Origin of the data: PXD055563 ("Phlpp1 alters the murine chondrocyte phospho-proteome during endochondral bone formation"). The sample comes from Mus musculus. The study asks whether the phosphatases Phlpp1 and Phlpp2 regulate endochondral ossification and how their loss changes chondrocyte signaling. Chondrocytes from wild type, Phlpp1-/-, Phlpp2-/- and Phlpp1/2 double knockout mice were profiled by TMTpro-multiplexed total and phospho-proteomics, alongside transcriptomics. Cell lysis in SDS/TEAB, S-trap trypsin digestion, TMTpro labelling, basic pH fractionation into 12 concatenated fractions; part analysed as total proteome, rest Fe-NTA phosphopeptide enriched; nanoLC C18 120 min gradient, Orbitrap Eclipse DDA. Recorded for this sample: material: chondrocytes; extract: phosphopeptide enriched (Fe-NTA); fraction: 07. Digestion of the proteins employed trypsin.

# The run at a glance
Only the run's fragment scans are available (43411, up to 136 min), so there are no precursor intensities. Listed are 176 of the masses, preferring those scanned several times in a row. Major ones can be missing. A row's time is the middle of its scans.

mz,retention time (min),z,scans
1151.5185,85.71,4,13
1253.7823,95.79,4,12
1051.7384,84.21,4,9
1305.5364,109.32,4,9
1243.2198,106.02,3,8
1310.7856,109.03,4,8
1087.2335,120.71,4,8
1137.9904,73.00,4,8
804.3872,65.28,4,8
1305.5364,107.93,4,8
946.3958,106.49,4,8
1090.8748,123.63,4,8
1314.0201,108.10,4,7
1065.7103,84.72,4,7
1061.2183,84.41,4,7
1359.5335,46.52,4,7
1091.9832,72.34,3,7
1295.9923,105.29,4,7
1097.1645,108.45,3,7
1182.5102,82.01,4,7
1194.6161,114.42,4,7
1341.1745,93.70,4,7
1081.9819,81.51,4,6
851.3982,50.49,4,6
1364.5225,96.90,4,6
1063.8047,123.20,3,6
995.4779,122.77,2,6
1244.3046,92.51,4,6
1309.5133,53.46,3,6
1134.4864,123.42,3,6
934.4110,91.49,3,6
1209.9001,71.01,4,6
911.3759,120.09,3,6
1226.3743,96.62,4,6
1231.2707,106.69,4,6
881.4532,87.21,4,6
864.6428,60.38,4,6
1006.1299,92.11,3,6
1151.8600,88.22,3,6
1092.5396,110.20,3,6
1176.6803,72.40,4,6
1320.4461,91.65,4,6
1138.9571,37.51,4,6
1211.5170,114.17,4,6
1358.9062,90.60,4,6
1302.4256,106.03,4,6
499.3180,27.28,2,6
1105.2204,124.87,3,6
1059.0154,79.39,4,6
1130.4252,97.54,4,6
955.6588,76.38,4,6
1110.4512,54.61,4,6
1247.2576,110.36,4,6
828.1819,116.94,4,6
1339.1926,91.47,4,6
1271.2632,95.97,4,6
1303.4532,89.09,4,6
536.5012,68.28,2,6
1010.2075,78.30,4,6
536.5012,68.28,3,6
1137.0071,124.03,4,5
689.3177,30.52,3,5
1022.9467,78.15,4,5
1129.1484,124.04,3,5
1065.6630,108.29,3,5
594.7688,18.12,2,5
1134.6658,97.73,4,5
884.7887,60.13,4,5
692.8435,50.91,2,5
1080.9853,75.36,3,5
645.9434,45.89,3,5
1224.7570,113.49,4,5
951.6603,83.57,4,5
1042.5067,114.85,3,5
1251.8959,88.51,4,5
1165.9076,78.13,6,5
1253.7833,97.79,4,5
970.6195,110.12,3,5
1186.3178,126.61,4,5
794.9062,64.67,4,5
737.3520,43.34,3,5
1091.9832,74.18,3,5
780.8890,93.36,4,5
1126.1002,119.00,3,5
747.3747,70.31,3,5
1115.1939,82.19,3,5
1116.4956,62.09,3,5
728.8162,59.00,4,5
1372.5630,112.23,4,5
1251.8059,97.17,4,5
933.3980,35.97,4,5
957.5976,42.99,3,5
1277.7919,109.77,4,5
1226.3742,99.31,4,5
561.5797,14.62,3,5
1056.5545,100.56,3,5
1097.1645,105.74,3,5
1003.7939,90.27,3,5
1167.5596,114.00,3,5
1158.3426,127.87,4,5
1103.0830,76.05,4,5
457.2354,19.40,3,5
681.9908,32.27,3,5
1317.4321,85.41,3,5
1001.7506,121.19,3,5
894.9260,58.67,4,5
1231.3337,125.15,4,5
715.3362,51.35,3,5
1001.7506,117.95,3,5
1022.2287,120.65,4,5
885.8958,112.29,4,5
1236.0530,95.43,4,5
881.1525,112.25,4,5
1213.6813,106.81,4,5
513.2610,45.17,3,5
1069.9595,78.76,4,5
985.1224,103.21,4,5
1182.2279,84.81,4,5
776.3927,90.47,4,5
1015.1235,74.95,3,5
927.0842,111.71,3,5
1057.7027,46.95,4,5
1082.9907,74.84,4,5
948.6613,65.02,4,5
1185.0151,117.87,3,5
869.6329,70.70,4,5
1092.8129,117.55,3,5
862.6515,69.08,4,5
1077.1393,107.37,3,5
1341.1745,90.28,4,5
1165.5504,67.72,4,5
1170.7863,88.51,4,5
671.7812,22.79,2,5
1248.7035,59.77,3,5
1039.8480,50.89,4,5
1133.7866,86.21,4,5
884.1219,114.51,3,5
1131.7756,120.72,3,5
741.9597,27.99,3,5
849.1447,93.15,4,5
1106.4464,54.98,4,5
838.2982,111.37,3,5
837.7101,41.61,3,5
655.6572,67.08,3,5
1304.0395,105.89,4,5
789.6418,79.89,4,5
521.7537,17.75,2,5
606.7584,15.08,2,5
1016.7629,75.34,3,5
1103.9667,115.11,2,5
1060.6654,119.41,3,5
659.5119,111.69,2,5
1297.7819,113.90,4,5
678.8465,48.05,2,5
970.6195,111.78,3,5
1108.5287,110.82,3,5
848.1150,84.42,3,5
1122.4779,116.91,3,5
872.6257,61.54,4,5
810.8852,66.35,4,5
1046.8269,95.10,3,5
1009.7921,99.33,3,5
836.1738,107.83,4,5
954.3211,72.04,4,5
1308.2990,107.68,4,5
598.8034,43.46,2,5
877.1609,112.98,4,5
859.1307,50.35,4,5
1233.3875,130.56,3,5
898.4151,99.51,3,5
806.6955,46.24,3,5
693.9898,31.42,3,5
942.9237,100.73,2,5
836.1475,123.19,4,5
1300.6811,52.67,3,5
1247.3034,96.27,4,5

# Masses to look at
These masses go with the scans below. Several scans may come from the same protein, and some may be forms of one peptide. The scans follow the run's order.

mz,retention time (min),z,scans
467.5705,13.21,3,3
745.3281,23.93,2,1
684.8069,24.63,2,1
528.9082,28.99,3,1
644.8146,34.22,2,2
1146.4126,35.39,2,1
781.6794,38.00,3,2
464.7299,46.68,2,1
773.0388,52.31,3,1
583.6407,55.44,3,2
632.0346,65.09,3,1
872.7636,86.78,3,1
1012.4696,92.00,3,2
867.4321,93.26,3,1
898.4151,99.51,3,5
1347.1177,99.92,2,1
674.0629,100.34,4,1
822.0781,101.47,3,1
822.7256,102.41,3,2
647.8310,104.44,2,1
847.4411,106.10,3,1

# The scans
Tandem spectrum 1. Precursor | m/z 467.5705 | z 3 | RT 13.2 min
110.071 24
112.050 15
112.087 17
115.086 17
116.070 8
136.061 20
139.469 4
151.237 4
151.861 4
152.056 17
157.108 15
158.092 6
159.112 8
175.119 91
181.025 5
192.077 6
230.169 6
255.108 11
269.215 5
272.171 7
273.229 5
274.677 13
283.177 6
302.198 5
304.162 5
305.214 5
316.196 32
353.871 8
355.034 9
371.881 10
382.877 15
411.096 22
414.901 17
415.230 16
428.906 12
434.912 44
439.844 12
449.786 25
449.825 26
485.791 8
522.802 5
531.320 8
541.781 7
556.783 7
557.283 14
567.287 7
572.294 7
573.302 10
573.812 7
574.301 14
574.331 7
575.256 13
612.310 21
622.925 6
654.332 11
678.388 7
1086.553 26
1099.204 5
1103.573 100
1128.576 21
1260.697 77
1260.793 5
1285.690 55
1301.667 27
Sequence: no reliable match

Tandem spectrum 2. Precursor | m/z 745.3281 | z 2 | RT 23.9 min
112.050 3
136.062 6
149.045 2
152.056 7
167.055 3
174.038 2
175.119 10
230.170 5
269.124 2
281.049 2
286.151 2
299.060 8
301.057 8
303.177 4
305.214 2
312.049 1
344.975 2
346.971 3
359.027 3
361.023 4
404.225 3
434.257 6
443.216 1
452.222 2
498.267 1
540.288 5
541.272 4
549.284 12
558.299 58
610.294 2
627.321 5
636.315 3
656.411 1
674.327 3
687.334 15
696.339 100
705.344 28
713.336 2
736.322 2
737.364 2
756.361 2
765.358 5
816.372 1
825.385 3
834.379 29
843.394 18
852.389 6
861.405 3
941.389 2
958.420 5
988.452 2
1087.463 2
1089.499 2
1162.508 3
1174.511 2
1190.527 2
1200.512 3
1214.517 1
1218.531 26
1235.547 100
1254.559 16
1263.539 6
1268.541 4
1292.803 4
Sequence: [+304.2071]-EDSES[+79.9663]PGTQR
Assignment confidence: near certain
Also possible: nothing close
From: Jupiter microtubule associated homolog 1 (Jpt1, P97825)
Labelled peaks: 175.119 y1; 303.177 y2; 404.225 y3; 558.299 y5; 434.257 b1; 549.284 b2; 636.315 b3; 765.358 b4; 286.151 y2-NH3; 540.288 y5-H2O; 541.272 y5-NH3; 627.321 y6-H3PO4; 756.361 y7-H3PO4; 843.394 y8-H3PO4; 958.420 y9-H3PO4; 834.379 b5-H3PO4; 988.452 b7-H3PO4; 1089.499 b8-H3PO4; 737.364 a4; 696.339 prec-H3PO4²⁺; 736.322 prec-H2O²⁺; 305.214 tag ion

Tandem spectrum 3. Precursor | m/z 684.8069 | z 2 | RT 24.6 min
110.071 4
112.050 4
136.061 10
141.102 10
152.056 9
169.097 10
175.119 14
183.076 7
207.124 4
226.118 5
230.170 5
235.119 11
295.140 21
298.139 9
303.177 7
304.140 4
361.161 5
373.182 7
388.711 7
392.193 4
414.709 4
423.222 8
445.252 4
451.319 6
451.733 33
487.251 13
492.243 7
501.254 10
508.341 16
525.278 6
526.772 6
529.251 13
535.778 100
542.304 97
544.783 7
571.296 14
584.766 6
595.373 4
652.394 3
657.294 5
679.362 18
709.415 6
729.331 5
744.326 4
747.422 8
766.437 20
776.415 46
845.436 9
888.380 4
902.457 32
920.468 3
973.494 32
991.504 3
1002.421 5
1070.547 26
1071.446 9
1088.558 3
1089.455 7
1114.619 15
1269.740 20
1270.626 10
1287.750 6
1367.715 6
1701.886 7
Sequence: [+42.0106]-SAPAGS[+79.9663]PHPAAGAR
Assignment confidence: near certain
Also possible: nothing close
From: SEC24 homolog B, COPII coat complex component (Sec24b, Q80ZX0)
Labelled peaks: 175.119 y1; 303.177 y3; 445.252 y5; 542.304 y6; 679.362 y7; 776.415 y8; 388.711 y8²⁺; 584.766 y12²⁺; 298.139 b3; 525.278 y6-NH3; 845.436 y9-H3PO4; 423.222 y9-H3PO4²⁺; 902.457 y10-H3PO4; 451.733 y10-H3PO4²⁺; 973.494 y11-H3PO4; 487.251 y11-H3PO4²⁺; 1070.547 y12-H3PO4; 535.778 y12-H3PO4²⁺; 571.296 y13-H3PO4²⁺; 183.076 b2-H2O; 729.331 b8-H3PO4; 141.102 int. AP-CO; 169.097 int. AP; 207.124 int. PH-CO; 226.118 int. PAG; 235.119 int. PH; 110.071 Imm-H

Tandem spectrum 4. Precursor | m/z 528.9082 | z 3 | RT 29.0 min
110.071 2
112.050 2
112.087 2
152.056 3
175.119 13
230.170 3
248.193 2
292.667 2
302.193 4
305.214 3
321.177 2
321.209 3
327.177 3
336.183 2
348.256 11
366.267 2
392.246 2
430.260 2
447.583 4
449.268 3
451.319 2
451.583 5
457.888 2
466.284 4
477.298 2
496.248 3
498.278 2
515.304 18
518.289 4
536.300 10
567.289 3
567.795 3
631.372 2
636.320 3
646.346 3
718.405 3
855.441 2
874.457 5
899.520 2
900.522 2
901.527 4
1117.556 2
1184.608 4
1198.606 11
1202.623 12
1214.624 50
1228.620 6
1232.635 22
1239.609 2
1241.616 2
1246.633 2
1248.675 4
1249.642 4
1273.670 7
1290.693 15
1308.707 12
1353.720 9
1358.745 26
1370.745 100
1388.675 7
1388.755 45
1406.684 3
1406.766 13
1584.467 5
Sequence: [+304.2071]-SGSIS[+79.9663]SS[+79.9663]PSRR
Assignment confidence: likely
Also possible: [+304.2071]-SGSISS[+79.9663]S[+79.9663]PSRR [long shot]
From: Delta(14)-sterol reductase LBR (Lbr, Q3U9G9)
Labelled peaks (first sequence): 175.119 y1; 515.304 y4; 392.246 b1; 449.268 b2; 536.300 b3; 498.278 y4-NH3; 292.667 y5-H3PO4²⁺; 336.183 y6-H3PO4²⁺; 518.289 b3-H2O; 631.372 b4-H2O; 718.405 b5-H3PO4; 496.248 prec-H3PO4³⁺; 112.087 Imm-R-NH3; 305.214 tag ion

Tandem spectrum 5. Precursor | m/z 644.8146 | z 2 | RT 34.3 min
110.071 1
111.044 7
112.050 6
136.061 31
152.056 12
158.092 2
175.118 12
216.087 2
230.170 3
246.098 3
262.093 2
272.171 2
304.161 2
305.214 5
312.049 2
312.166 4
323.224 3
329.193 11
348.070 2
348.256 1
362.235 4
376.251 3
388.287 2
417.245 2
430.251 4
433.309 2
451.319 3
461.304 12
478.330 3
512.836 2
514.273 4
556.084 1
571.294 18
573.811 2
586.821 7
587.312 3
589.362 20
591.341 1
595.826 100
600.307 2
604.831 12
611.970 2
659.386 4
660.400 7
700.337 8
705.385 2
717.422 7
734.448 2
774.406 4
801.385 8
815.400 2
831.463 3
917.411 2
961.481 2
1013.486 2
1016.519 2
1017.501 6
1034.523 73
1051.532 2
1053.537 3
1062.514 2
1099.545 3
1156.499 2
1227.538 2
Sequence: [+304.2071]-ATNNS[+79.9663]LER
Assignment confidence: near certain
Also possible: nothing close
From: Ubiquitin carboxyl-terminal hydrolase 5 (Usp5, P56399)
Labelled peaks: 175.118 y1; 304.161 y2; 417.245 y3; 376.251 b1; 591.341 b3; 705.385 b4; 158.092 y1-NH3; 600.307 y5-H3PO4; 815.400 y7-H3PO4; 774.406 b5-H3PO4; 348.256 a1; 595.826 prec-H3PO4²⁺; 305.214 tag ion

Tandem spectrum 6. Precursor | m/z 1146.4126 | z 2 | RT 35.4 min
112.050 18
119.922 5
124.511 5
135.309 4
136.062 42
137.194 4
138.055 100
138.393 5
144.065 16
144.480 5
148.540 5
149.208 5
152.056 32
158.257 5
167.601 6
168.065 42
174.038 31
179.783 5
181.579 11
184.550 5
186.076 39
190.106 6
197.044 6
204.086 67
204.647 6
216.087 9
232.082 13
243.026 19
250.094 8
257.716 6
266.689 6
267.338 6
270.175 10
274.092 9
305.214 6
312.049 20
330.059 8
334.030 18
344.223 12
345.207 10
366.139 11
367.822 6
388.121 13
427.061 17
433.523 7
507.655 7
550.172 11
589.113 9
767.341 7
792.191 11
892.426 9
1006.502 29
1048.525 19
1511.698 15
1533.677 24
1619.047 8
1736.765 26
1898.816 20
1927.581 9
Sequence: unidentified

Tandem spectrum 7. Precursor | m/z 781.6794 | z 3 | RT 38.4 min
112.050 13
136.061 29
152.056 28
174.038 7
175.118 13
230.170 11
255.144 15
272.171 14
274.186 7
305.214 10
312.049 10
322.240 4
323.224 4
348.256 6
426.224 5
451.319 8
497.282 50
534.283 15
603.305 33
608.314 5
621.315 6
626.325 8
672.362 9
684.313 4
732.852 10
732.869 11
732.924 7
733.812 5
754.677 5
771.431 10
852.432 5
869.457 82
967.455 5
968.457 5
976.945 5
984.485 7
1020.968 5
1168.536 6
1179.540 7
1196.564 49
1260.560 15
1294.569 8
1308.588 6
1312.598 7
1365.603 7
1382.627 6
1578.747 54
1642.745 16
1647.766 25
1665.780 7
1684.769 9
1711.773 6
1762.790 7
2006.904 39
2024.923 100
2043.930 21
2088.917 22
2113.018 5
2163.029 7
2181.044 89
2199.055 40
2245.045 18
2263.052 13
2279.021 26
Sequence: [+304.2071]-NDS[+79.9663]PVADM[+15.9949]EDSREPQPR
Assignment confidence: near certain
Also possible: nothing close
From: Death-inducer obliterator 1 (Dido1, Q8C9B9)
Labelled peaks: 175.118 y1; 272.171 y2; 497.282 y4; 626.325 y5; 869.457 y7; 984.485 y8; 1260.560 y10; 1642.745 y14; 534.283 b2; 255.144 y2-NH3; 608.314 y5-H2O; 852.432 y7-NH3; 426.224 y7-H2O²⁺; 967.455 y8-NH3; 1196.564 y10-CH4SO; 1382.627 y12-CH4SO; 1578.747 y14-CH4SO; 1711.773 y15-H3PO4; 603.305 b3-H3PO4; 305.214 tag ion; 968.457 y8-NH3 isotope

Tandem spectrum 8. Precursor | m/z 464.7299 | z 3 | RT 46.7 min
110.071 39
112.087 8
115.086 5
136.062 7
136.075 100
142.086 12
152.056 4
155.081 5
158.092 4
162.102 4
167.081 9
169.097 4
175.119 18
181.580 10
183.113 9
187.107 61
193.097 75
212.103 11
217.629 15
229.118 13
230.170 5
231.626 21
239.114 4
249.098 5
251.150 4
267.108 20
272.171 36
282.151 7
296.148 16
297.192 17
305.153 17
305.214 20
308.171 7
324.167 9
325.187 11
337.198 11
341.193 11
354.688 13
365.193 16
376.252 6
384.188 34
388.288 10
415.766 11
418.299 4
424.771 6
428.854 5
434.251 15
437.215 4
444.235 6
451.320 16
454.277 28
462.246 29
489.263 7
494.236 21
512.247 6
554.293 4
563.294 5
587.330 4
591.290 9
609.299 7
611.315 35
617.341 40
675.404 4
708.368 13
Sequence: no peptide assigned

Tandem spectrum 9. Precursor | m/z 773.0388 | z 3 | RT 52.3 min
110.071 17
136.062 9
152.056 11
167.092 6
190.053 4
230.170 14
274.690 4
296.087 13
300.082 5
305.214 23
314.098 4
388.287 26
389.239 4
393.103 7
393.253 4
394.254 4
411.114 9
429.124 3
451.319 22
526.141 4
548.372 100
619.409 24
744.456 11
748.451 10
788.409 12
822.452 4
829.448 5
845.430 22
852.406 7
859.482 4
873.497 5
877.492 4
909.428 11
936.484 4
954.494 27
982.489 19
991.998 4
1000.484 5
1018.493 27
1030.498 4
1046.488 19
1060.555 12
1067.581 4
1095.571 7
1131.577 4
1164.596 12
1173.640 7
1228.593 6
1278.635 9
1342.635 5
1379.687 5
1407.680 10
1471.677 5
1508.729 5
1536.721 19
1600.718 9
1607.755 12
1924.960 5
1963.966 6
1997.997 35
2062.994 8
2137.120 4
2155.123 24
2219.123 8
Sequence: [+42.0106]-M[+15.9949]DDK[+304.2071]GHLS[+79.9663]NEEAPK[+304.2071]
Assignment confidence: near certain
Also possible: nothing close
From: Death-inducer obliterator 1 (Dido1, Q8C9B9)
Labelled peaks: 451.319 y1; 548.372 y2; 274.690 y2²⁺; 619.409 y3; 748.451 y4; 877.492 y5; 190.053 b1; 852.406 b4; 909.428 b5; 1046.488 b6; 859.482 y5-H2O; 1060.555 y7-H3PO4; 1173.640 y8-H3PO4; 788.409 b4-CH4SO; 845.430 b5-CH4SO; 982.489 b6-CH4SO; 1095.571 b7-CH4SO; 1228.593 b8-H3PO4; 1342.635 b9-H3PO4; 1471.677 b10-H3PO4; 1600.718 b11-H3PO4; 1018.493 a6; 110.071 Imm-H; 305.214 tag ion

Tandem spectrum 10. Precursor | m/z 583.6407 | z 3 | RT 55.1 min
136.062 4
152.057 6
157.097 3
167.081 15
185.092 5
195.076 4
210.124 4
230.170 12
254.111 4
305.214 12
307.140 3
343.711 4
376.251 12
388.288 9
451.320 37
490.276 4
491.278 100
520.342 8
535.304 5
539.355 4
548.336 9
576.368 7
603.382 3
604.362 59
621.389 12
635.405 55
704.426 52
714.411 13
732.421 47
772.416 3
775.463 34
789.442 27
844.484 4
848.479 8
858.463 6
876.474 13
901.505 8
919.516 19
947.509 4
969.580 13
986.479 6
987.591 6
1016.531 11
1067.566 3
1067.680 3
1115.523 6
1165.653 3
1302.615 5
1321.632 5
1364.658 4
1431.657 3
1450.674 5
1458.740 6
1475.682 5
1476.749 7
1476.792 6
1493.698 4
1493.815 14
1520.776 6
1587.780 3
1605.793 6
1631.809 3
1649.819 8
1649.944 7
Sequence: [+304.2071]-ADLQGSAS[+79.9663]PSK[+304.2071]
Assignment confidence: near certain
Also possible: nothing close
From: Phosphofurin acidic cluster sorting protein 1 (Pacs1, Q8K212)
Labelled peaks: 451.320 y1; 635.405 y3; 376.251 b1; 491.278 b2; 604.362 b3; 732.421 b4; 789.442 b5; 876.474 b6; 947.509 b7; 520.342 y2-H2O; 704.426 y4-H3PO4; 775.463 y5-H3PO4; 919.516 y7-H3PO4; 714.411 b4-H2O; 772.416 b5-NH3; 858.463 b6-H2O; 1016.531 b8-H3PO4; 576.368 a3; 848.479 a6; 157.097 int. PS-CO; 167.081 int. PS-H2O; 185.092 int. PS; 305.214 tag ion

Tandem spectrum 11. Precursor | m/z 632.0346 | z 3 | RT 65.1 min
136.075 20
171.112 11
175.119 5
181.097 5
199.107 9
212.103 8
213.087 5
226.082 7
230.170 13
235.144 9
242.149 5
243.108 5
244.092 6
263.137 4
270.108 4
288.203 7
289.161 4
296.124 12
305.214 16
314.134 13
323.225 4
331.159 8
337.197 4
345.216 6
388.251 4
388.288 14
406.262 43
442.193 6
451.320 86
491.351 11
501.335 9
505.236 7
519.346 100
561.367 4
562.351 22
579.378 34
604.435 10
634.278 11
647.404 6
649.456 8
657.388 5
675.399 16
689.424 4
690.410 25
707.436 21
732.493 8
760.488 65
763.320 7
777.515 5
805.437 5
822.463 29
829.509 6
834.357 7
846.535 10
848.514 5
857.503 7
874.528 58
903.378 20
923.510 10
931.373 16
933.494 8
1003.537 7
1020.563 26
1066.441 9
Sequence: [+304.2071]-TIIQNPTDQQK[+304.2071]
Assignment confidence: near certain
Also possible: nothing close
From: Proliferation-associated protein 2G4 (Pa2g4, P50580)
Labelled peaks: 451.320 y1; 579.378 y2; 707.436 y3; 822.463 y4; 923.510 y5; 1020.563 y6; 406.262 b1; 519.346 b2; 760.488 b4; 874.528 b5; 561.367 y2-H2O; 562.351 y2-NH3; 689.424 y3-H2O; 690.410 y3-NH3; 805.437 y4-NH3; 1003.537 y6-NH3; 501.335 b2-H2O; 857.503 b5-NH3; 491.351 a2; 604.435 a3; 732.493 a4; 846.535 a5; 171.112 int. PT-CO; 181.097 int. PT-H2O; 199.107 int. PT; 212.103 int. NP; 242.149 int. IQ; 243.108 int. QN; 244.092 int. DQ; 296.124 int. PTD-H2O; 314.134 int. PTD; 442.193 int. PTDQ; 305.214 tag ion

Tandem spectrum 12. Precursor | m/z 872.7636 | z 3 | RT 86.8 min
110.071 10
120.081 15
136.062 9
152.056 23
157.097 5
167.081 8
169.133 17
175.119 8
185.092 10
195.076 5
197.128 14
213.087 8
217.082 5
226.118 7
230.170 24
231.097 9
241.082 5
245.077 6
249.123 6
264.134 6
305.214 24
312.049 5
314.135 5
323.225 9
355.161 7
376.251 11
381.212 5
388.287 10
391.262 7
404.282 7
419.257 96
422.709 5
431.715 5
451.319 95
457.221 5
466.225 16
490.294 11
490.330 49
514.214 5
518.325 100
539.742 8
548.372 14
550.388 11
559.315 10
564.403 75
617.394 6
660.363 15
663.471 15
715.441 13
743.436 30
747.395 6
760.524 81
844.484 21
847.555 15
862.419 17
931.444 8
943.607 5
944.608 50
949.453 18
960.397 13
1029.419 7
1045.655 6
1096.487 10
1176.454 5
Sequence: [+304.2071]-ANS[+79.9663]TSDSM[+15.9949]FTETPSPVLK[+304.2071]
Assignment confidence: likely
Also possible: [+304.2071]-ANST[+79.9663]SDSM[+15.9949]FTETPSPVLK[+304.2071] [long shot]; [+304.2071]-ANSTS[+79.9663]DSM[+15.9949]FTETPSPVLK[+304.2071] [long shot]
From: Cdc42 effector protein 3 (Cdc42ep3, Q9CQC5)
Labelled peaks (first sequence): 451.319 y1; 564.403 y2; 663.471 y3; 760.524 y4; 847.555 y5; 944.608 y6; 1045.655 y7; 376.251 b1; 490.294 b2; 960.397 b6; 559.315 b3-H3PO4; 660.363 b4-H3PO4; 747.395 b5-H3PO4; 862.419 b6-H3PO4; 949.453 b7-H3PO4; 1029.419 b7-H2O; 1096.487 b8-H3PO4; 1176.454 b8-H2O; 157.097 int. PS-CO; 167.081 int. PS-H2O; 169.133 int. PV-CO; 185.092 int. PS; 197.128 int. PV; 213.087 int. TE-H2O; 231.097 int. TE; 249.123 int. FT; 381.212 int. PSPV; 120.081 Imm-F; 305.214 tag ion

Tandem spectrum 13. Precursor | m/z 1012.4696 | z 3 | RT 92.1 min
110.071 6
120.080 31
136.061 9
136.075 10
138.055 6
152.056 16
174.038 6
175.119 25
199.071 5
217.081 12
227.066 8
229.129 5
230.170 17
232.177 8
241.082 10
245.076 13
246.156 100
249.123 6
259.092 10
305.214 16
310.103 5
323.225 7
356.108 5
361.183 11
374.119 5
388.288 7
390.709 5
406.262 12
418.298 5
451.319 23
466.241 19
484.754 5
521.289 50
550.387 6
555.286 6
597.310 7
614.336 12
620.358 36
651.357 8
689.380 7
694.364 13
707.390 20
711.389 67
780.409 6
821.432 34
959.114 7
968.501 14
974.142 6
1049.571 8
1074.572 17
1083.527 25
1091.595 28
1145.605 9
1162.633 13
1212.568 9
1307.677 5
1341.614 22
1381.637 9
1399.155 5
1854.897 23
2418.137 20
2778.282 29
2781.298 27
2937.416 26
Sequence: [+304.2071]-TDVSNFDEEFTGEAPTLS[+79.9663]PPRDAR
Assignment confidence: near certain
Also possible: nothing close
From: Serine/threonine-protein kinase N1 (Pkn1, P70268)
Labelled peaks: 175.119 y1; 246.156 y2; 361.183 y3; 614.336 y5; 711.389 y6; 406.262 b1; 521.289 b2; 620.358 b3; 707.390 b4; 821.432 b5; 968.501 b6; 1083.527 b7; 1212.568 b8; 1341.614 b9; 229.129 y2-NH3; 597.310 y5-NH3; 694.364 y6-NH3; 780.409 y7-H3PO4; 390.709 y7-H3PO4²⁺; 1091.595 y10-H3PO4; 1162.633 y11-H3PO4; 1854.897 y17-H3PO4; 689.380 b4-H2O; 217.081 int. DE-CO; 227.066 int. DE-H2O; 241.082 int. EE-H2O; 245.076 int. DE; 249.123 int. FT; 259.092 int. EE; 356.108 int. DEE-H2O; 374.119 int. DEE; 466.241 int. PPRD; 120.080 Imm-F; 305.214 tag ion

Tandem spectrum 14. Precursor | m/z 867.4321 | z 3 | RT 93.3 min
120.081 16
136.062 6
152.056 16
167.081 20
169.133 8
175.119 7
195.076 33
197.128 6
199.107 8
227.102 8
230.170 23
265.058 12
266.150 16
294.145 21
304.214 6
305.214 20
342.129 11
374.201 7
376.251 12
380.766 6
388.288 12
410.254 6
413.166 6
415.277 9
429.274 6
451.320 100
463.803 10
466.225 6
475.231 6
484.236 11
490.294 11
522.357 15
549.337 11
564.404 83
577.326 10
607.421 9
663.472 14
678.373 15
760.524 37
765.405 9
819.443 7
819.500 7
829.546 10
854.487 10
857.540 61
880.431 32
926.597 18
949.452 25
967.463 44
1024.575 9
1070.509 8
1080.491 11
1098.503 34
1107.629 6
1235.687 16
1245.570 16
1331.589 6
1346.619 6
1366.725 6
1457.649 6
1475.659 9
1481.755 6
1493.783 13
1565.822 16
Sequence: [+304.2071]-ANSTSDSMFTETPS[+79.9663]PVLK[+304.2071]
Assignment confidence: near certain
Also possible: nothing close
From: Cdc42 effector protein 3 (Cdc42ep3, Q9CQC5)
Labelled peaks: 451.320 y1; 564.404 y2; 663.472 y3; 760.524 y4; 380.766 y4²⁺; 1024.575 y6; 376.251 b1; 490.294 b2; 577.326 b3; 678.373 b4; 765.405 b5; 880.431 b6; 967.463 b7; 1098.503 b8; 1245.570 b9; 1346.619 b10; 1475.659 b11; 829.546 y5-H3PO4; 415.277 y5-H3PO4²⁺; 926.597 y6-H3PO4; 463.803 y6-H3PO4²⁺; 949.452 b7-H2O; 1080.491 b8-H2O; 1457.649 b11-H2O; 1070.509 a8; 169.133 int. PV-CO; 197.128 int. PV; 199.107 int. TP; 265.058 int. PS[+79.9663]; 120.081 Imm-F; 305.214 tag ion

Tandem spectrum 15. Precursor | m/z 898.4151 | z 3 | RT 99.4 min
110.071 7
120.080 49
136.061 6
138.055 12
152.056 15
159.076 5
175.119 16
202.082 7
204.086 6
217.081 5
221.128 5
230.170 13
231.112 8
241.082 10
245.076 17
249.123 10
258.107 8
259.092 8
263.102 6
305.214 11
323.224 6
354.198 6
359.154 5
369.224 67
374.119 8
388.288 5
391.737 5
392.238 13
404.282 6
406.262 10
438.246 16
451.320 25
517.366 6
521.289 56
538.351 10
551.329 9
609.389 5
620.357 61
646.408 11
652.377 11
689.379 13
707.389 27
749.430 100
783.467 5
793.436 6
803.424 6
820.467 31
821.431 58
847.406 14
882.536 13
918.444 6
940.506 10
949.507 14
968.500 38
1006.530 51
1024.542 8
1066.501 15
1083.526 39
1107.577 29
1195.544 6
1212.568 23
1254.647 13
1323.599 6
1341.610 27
Compared with scan 13, this peptide measures about 342.16 Da lighter. Recurring here: that scan's b3, b4, b5, b6, b7, b8, b9 and y1. Shifted by that mass: that scan's y6 to 369.224 (y3 here).
Sequence: [+304.2071]-TDVSNFDEEFTGEAPTLS[+79.9663]PPR
Assignment confidence: near certain
Also possible: nothing close
From: Serine/threonine-protein kinase N1 (Pkn1, P70268)
Labelled peaks: 175.119 y1; 369.224 y3; 847.406 y7; 918.444 y8; 406.262 b1; 521.289 b2; 620.357 b3; 707.389 b4; 821.431 b5; 968.500 b6; 1083.526 b7; 1212.568 b8; 1341.610 b9; 438.246 y4-H3PO4; 551.329 y5-H3PO4; 652.377 y6-H3PO4; 749.430 y7-H3PO4; 820.467 y8-H3PO4; 949.507 y9-H3PO4; 1006.530 y10-H3PO4; 1107.577 y11-H3PO4; 1254.647 y12-H3PO4; 689.379 b4-H2O; 803.424 b5-H2O; 1066.501 b7-NH3; 1195.544 b8-NH3; 1323.599 b9-H2O; 793.436 a5; 940.506 a6; 159.076 int. TG; 202.082 int. SN; 217.081 int. DE-CO; 221.128 int. FT-CO; 231.112 int. FT-H2O; 241.082 int. EE-H2O; 245.076 int. DE; 249.123 int. FT; 258.107 int. GEA; 259.092 int. EE; 263.102 int. FD; 359.154 int. TGEA; 374.119 int. DEE; 120.080 Imm-F; 305.214 tag ion

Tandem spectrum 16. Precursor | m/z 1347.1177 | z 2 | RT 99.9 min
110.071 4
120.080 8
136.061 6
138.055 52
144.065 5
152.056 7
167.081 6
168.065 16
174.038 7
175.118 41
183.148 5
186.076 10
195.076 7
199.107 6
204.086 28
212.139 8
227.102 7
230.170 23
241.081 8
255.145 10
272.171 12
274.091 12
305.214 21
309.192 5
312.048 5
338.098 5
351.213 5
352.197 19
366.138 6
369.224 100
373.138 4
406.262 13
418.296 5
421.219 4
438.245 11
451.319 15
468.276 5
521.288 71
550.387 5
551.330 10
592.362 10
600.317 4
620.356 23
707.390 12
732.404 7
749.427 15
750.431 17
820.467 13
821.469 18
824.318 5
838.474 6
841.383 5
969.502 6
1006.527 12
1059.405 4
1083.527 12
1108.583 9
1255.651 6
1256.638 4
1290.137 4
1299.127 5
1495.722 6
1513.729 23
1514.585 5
The same neutral mass as scan 15, in a different charge state. The peaks in common include that scan's b1, b2, b3, b4, b7, y1 and y3.
Sequence: [+304.2071]-TDVSNFDEEFTGEAPTLS[+79.9663]PPR
Assignment confidence: near certain
Also possible: nothing close
From: Serine/threonine-protein kinase N1 (Pkn1, P70268)
Labelled peaks: 175.118 y1; 272.171 y2; 369.224 y3; 406.262 b1; 521.288 b2; 620.356 b3; 707.390 b4; 1083.527 b7; 255.145 y2-NH3; 351.213 y3-H2O; 352.197 y3-NH3; 438.245 y4-H3PO4; 551.330 y5-H3PO4; 749.427 y7-H3PO4; 820.467 y8-H3PO4; 1006.527 y10-H3PO4; 592.362 a3; 199.107 int. PT; 120.080 Imm-F; 305.214 tag ion

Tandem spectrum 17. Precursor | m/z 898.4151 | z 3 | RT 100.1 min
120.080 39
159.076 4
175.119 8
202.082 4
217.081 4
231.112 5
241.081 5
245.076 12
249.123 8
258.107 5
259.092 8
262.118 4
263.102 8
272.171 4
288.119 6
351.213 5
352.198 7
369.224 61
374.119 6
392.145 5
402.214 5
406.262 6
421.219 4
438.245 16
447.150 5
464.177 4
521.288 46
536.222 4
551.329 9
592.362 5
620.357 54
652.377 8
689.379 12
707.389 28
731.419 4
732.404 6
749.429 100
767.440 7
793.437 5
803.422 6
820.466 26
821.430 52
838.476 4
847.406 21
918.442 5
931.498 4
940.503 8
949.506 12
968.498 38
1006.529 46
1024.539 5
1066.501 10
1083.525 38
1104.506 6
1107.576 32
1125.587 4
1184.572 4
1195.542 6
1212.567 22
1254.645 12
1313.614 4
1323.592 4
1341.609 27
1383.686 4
Same precursor as scan 15. Shared peaks include scan 15's b6, b7, b8, b9, y1, y3, y7 and y8.
Sequence: [+304.2071]-TDVSNFDEEFTGEAPTLS[+79.9663]PPR
Assignment confidence: near certain
Also possible: nothing close
From: Serine/threonine-protein kinase N1 (Pkn1, P70268)
Labelled peaks: 175.119 y1; 272.171 y2; 369.224 y3; 536.222 y4; 847.406 y7; 918.442 y8; 1104.506 y10; 406.262 b1; 521.288 b2; 620.357 b3; 707.389 b4; 821.430 b5; 968.498 b6; 1083.525 b7; 1212.567 b8; 1341.609 b9; 351.213 y3-H2O; 352.198 y3-NH3; 438.245 y4-H3PO4; 551.329 y5-H3PO4; 652.377 y6-H3PO4; 749.429 y7-H3PO4; 820.466 y8-H3PO4; 949.506 y9-H3PO4; 1006.529 y10-H3PO4; 1107.576 y11-H3PO4; 1254.645 y12-H3PO4; 1383.686 y13-H3PO4; 689.379 b4-H2O; 803.422 b5-H2O; 1066.501 b7-NH3; 1195.542 b8-NH3; 1323.592 b9-H2O; 592.362 a3; 793.437 a5; 940.503 a6; 1184.572 a8; 1313.614 a9; 159.076 int. TG; 202.082 int. SN; 217.081 int. DE-CO; 231.112 int. FT-H2O; 241.081 int. EE-H2O; 245.076 int. DE; 249.123 int. FT; 258.107 int. GEA; 259.092 int. EE; 262.118 int. NF; 263.102 int. FD; 288.119 int. TGE; 374.119 int. DEE; 392.145 int. FDE; 464.177 int. SNFD; 120.080 Imm-F

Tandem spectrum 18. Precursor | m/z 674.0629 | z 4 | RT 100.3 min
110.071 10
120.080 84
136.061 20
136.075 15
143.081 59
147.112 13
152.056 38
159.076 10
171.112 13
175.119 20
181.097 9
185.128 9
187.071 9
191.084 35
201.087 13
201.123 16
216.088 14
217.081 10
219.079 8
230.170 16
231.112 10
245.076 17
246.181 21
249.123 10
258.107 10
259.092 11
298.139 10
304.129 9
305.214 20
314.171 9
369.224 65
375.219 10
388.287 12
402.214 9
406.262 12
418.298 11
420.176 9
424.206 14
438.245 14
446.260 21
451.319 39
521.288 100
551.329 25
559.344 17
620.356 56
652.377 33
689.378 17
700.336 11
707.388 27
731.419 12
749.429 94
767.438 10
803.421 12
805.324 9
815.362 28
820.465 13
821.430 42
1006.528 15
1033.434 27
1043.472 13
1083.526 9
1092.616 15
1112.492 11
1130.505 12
Same neutral mass as scan 15, in a different charge state. Shared peaks include scan 15's b1, b2, b3, b4, b5, b7, y1 and y3.
Sequence: [+304.2071]-TDVSNFDEEFTGEAPTLS[+79.9663]PPR
Assignment confidence: near certain
Also possible: nothing close
From: Serine/threonine-protein kinase N1 (Pkn1, P70268)
Labelled peaks: 175.119 y1; 369.224 y3; 424.206 y7²⁺; 406.262 b1; 521.288 b2; 620.356 b3; 707.388 b4; 821.430 b5; 1083.526 b7; 438.245 y4-H3PO4; 551.329 y5-H3PO4; 652.377 y6-H3PO4; 749.429 y7-H3PO4; 375.219 y7-H3PO4²⁺; 820.465 y8-H3PO4; 1006.528 y10-H3PO4; 689.378 b4-H2O; 803.421 b5-H2O; 159.076 int. TG; 187.071 int. GE; 201.087 int. EA; 217.081 int. DE-CO; 231.112 int. FT-H2O; 245.076 int. DE; 249.123 int. FT; 258.107 int. GEA; 259.092 int. EE; 298.139 int. EAP; 120.080 Imm-F; 305.214 tag ion

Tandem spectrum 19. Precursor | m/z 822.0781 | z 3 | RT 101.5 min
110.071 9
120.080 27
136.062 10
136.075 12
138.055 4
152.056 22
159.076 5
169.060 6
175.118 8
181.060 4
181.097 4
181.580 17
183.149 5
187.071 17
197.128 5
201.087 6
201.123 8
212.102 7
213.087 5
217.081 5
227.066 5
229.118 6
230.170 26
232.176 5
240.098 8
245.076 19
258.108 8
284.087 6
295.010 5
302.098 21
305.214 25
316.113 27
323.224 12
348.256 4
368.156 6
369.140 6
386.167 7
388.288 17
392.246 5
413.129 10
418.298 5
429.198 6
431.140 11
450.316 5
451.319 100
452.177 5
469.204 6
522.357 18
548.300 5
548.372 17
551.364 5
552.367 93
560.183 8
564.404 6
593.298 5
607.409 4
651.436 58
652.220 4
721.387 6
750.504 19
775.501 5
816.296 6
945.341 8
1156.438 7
Sequence: unassigned

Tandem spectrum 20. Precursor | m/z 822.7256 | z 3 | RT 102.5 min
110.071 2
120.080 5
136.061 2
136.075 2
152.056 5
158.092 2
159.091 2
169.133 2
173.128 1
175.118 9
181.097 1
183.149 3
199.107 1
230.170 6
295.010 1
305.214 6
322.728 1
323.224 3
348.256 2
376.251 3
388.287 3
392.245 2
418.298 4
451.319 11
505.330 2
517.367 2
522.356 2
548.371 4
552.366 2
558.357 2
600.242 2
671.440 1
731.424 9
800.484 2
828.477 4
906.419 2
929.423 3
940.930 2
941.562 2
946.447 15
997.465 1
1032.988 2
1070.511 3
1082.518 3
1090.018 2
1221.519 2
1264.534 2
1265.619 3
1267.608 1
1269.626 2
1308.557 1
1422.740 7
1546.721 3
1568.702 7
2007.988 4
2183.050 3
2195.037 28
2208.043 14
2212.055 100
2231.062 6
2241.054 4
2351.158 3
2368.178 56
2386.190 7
Sequence: unassigned

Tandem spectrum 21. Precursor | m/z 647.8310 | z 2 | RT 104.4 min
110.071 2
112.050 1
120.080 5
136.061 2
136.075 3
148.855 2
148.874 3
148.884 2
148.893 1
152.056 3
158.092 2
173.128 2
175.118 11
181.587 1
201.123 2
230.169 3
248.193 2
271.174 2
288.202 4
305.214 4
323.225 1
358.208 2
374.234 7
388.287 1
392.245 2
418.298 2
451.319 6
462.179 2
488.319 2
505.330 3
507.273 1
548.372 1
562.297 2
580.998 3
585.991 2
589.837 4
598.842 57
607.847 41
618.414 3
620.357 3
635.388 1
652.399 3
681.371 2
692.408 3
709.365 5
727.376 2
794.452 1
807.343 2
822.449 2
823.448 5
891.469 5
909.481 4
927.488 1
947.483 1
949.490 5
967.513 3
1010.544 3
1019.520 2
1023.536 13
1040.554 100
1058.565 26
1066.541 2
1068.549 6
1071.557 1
Sequence: [+304.2071]-S[+79.9663]MGFLSIR
Assignment confidence: near certain
Also possible: nothing close
From: Tyrosine-protein phosphatase non-receptor type 13 (Ptpn13, Q64512)
Labelled peaks: 175.118 y1; 288.202 y2; 488.319 y4; 635.388 y5; 692.408 y6; 823.448 y7; 807.343 b4; 158.092 y1-NH3; 271.174 y2-NH3; 358.208 y3-NH3; 562.297 b3-H3PO4; 709.365 b4-H3PO4; 822.449 b5-H3PO4; 909.481 b6-H3PO4; 598.842 prec-H3PO4²⁺; 120.080 Imm-F; 305.214 tag ion

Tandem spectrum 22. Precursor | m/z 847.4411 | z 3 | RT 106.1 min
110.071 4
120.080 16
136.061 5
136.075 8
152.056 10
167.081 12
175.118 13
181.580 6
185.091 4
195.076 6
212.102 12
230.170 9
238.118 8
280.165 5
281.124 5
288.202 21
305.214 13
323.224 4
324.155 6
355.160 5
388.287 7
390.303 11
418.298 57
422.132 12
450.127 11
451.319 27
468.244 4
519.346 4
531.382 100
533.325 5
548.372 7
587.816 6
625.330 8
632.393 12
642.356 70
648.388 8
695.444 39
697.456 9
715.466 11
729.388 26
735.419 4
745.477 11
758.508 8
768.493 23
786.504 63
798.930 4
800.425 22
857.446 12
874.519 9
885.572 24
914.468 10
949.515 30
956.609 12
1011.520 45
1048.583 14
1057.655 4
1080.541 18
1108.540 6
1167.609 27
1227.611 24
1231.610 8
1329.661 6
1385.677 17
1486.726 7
Sequence: [+304.2071]-LIPSAVATGTFS[+79.9663]PNASPGAEIR
Assignment confidence: near certain
Also possible: nothing close
From: Serine/threonine-protein kinase N1 (Pkn1, P70268)
Labelled peaks: 175.118 y1; 288.202 y2; 642.356 y6; 729.388 y7; 800.425 y8; 914.468 y9; 1011.520 y10; 418.298 b1; 531.382 b2; 715.466 b4; 786.504 b5; 885.572 b6; 956.609 b7; 1057.655 b8; 625.330 y6-NH3; 1080.541 y11-H3PO4; 1227.611 y12-H3PO4; 1385.677 y14-H3PO4; 1486.726 y15-H3PO4; 697.456 b4-H2O; 768.493 b5-H2O; 390.303 a1; 758.508 a5; 167.081 int. PS-H2O; 185.091 int. PS; 212.102 int. PN; 355.160 int. PGAE; 468.244 int. PGAEI; 120.080 Imm-F; 305.214 tag ion

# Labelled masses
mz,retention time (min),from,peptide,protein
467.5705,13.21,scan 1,unknown,-
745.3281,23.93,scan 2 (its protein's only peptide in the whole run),[+304.2071]-EDSES[+79.9663]PGTQR,Jpt1 (rests on one peptide)
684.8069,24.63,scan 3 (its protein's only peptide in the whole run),[+42.0106]-SAPAGS[+79.9663]PHPAAGAR,Sec24b (rests on one peptide)
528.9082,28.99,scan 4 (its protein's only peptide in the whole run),[+304.2071]-SGSIS[+79.9663]SS[+79.9663]PSRR (site uncertain),Lbr (rests on one peptide)
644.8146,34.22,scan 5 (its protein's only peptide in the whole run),[+304.2071]-ATNNS[+79.9663]LER,Usp5 (rests on one peptide)
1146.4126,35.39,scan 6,unknown,-
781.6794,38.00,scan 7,[+304.2071]-NDS[+79.9663]PVADM[+15.9949]EDSREPQPR,Dido1
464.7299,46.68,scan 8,unknown,-
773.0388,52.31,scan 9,[+42.0106]-M[+15.9949]DDK[+304.2071]GHLS[+79.9663]NEEAPK[+304.2071],Dido1
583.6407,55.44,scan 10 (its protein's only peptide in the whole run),[+304.2071]-ADLQGSAS[+79.9663]PSK[+304.2071],Pacs1 (rests on one peptide)
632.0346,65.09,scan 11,[+304.2071]-TIIQNPTDQQK[+304.2071],Pa2g4
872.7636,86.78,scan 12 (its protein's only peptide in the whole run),[+304.2071]-ANS[+79.9663]TSDSM[+15.9949]FTETPSPVLK[+304.2071] (site uncertain),Cdc42ep3 (rests on one peptide)
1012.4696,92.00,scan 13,[+304.2071]-TDVSNFDEEFTGEAPTLS[+79.9663]PPRDAR,Pkn1
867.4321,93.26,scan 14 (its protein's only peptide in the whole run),[+304.2071]-ANSTSDSMFTETPS[+79.9663]PVLK[+304.2071],Cdc42ep3 (rests on one peptide)
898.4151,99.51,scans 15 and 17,[+304.2071]-TDVSNFDEEFTGEAPTLS[+79.9663]PPR,Pkn1
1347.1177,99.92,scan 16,[+304.2071]-TDVSNFDEEFTGEAPTLS[+79.9663]PPR,Pkn1
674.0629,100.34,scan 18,[+304.2071]-TDVSNFDEEFTGEAPTLS[+79.9663]PPR,Pkn1
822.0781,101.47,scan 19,unknown,-
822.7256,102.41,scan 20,unknown,-
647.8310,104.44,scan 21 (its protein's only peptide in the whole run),[+304.2071]-S[+79.9663]MGFLSIR,Ptpn13 (rests on one peptide)
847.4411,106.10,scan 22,[+304.2071]-LIPSAVATGTFS[+79.9663]PNASPGAEIR,Pkn1

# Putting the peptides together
- Scans 7 and 9: 2 peptides of Death-inducer obliterator 1 (Dido1, Q8C9B9). These scans cover residues 1-14 and 1724-1740 of its 2256 residues.
- Scans 13, 15, 16, 17, 18 and 22: 3 peptides of Serine/threonine-protein kinase N1 (Pkn1, P70268). These scans cover residues 525-546 and 903-926 of its 946 residues.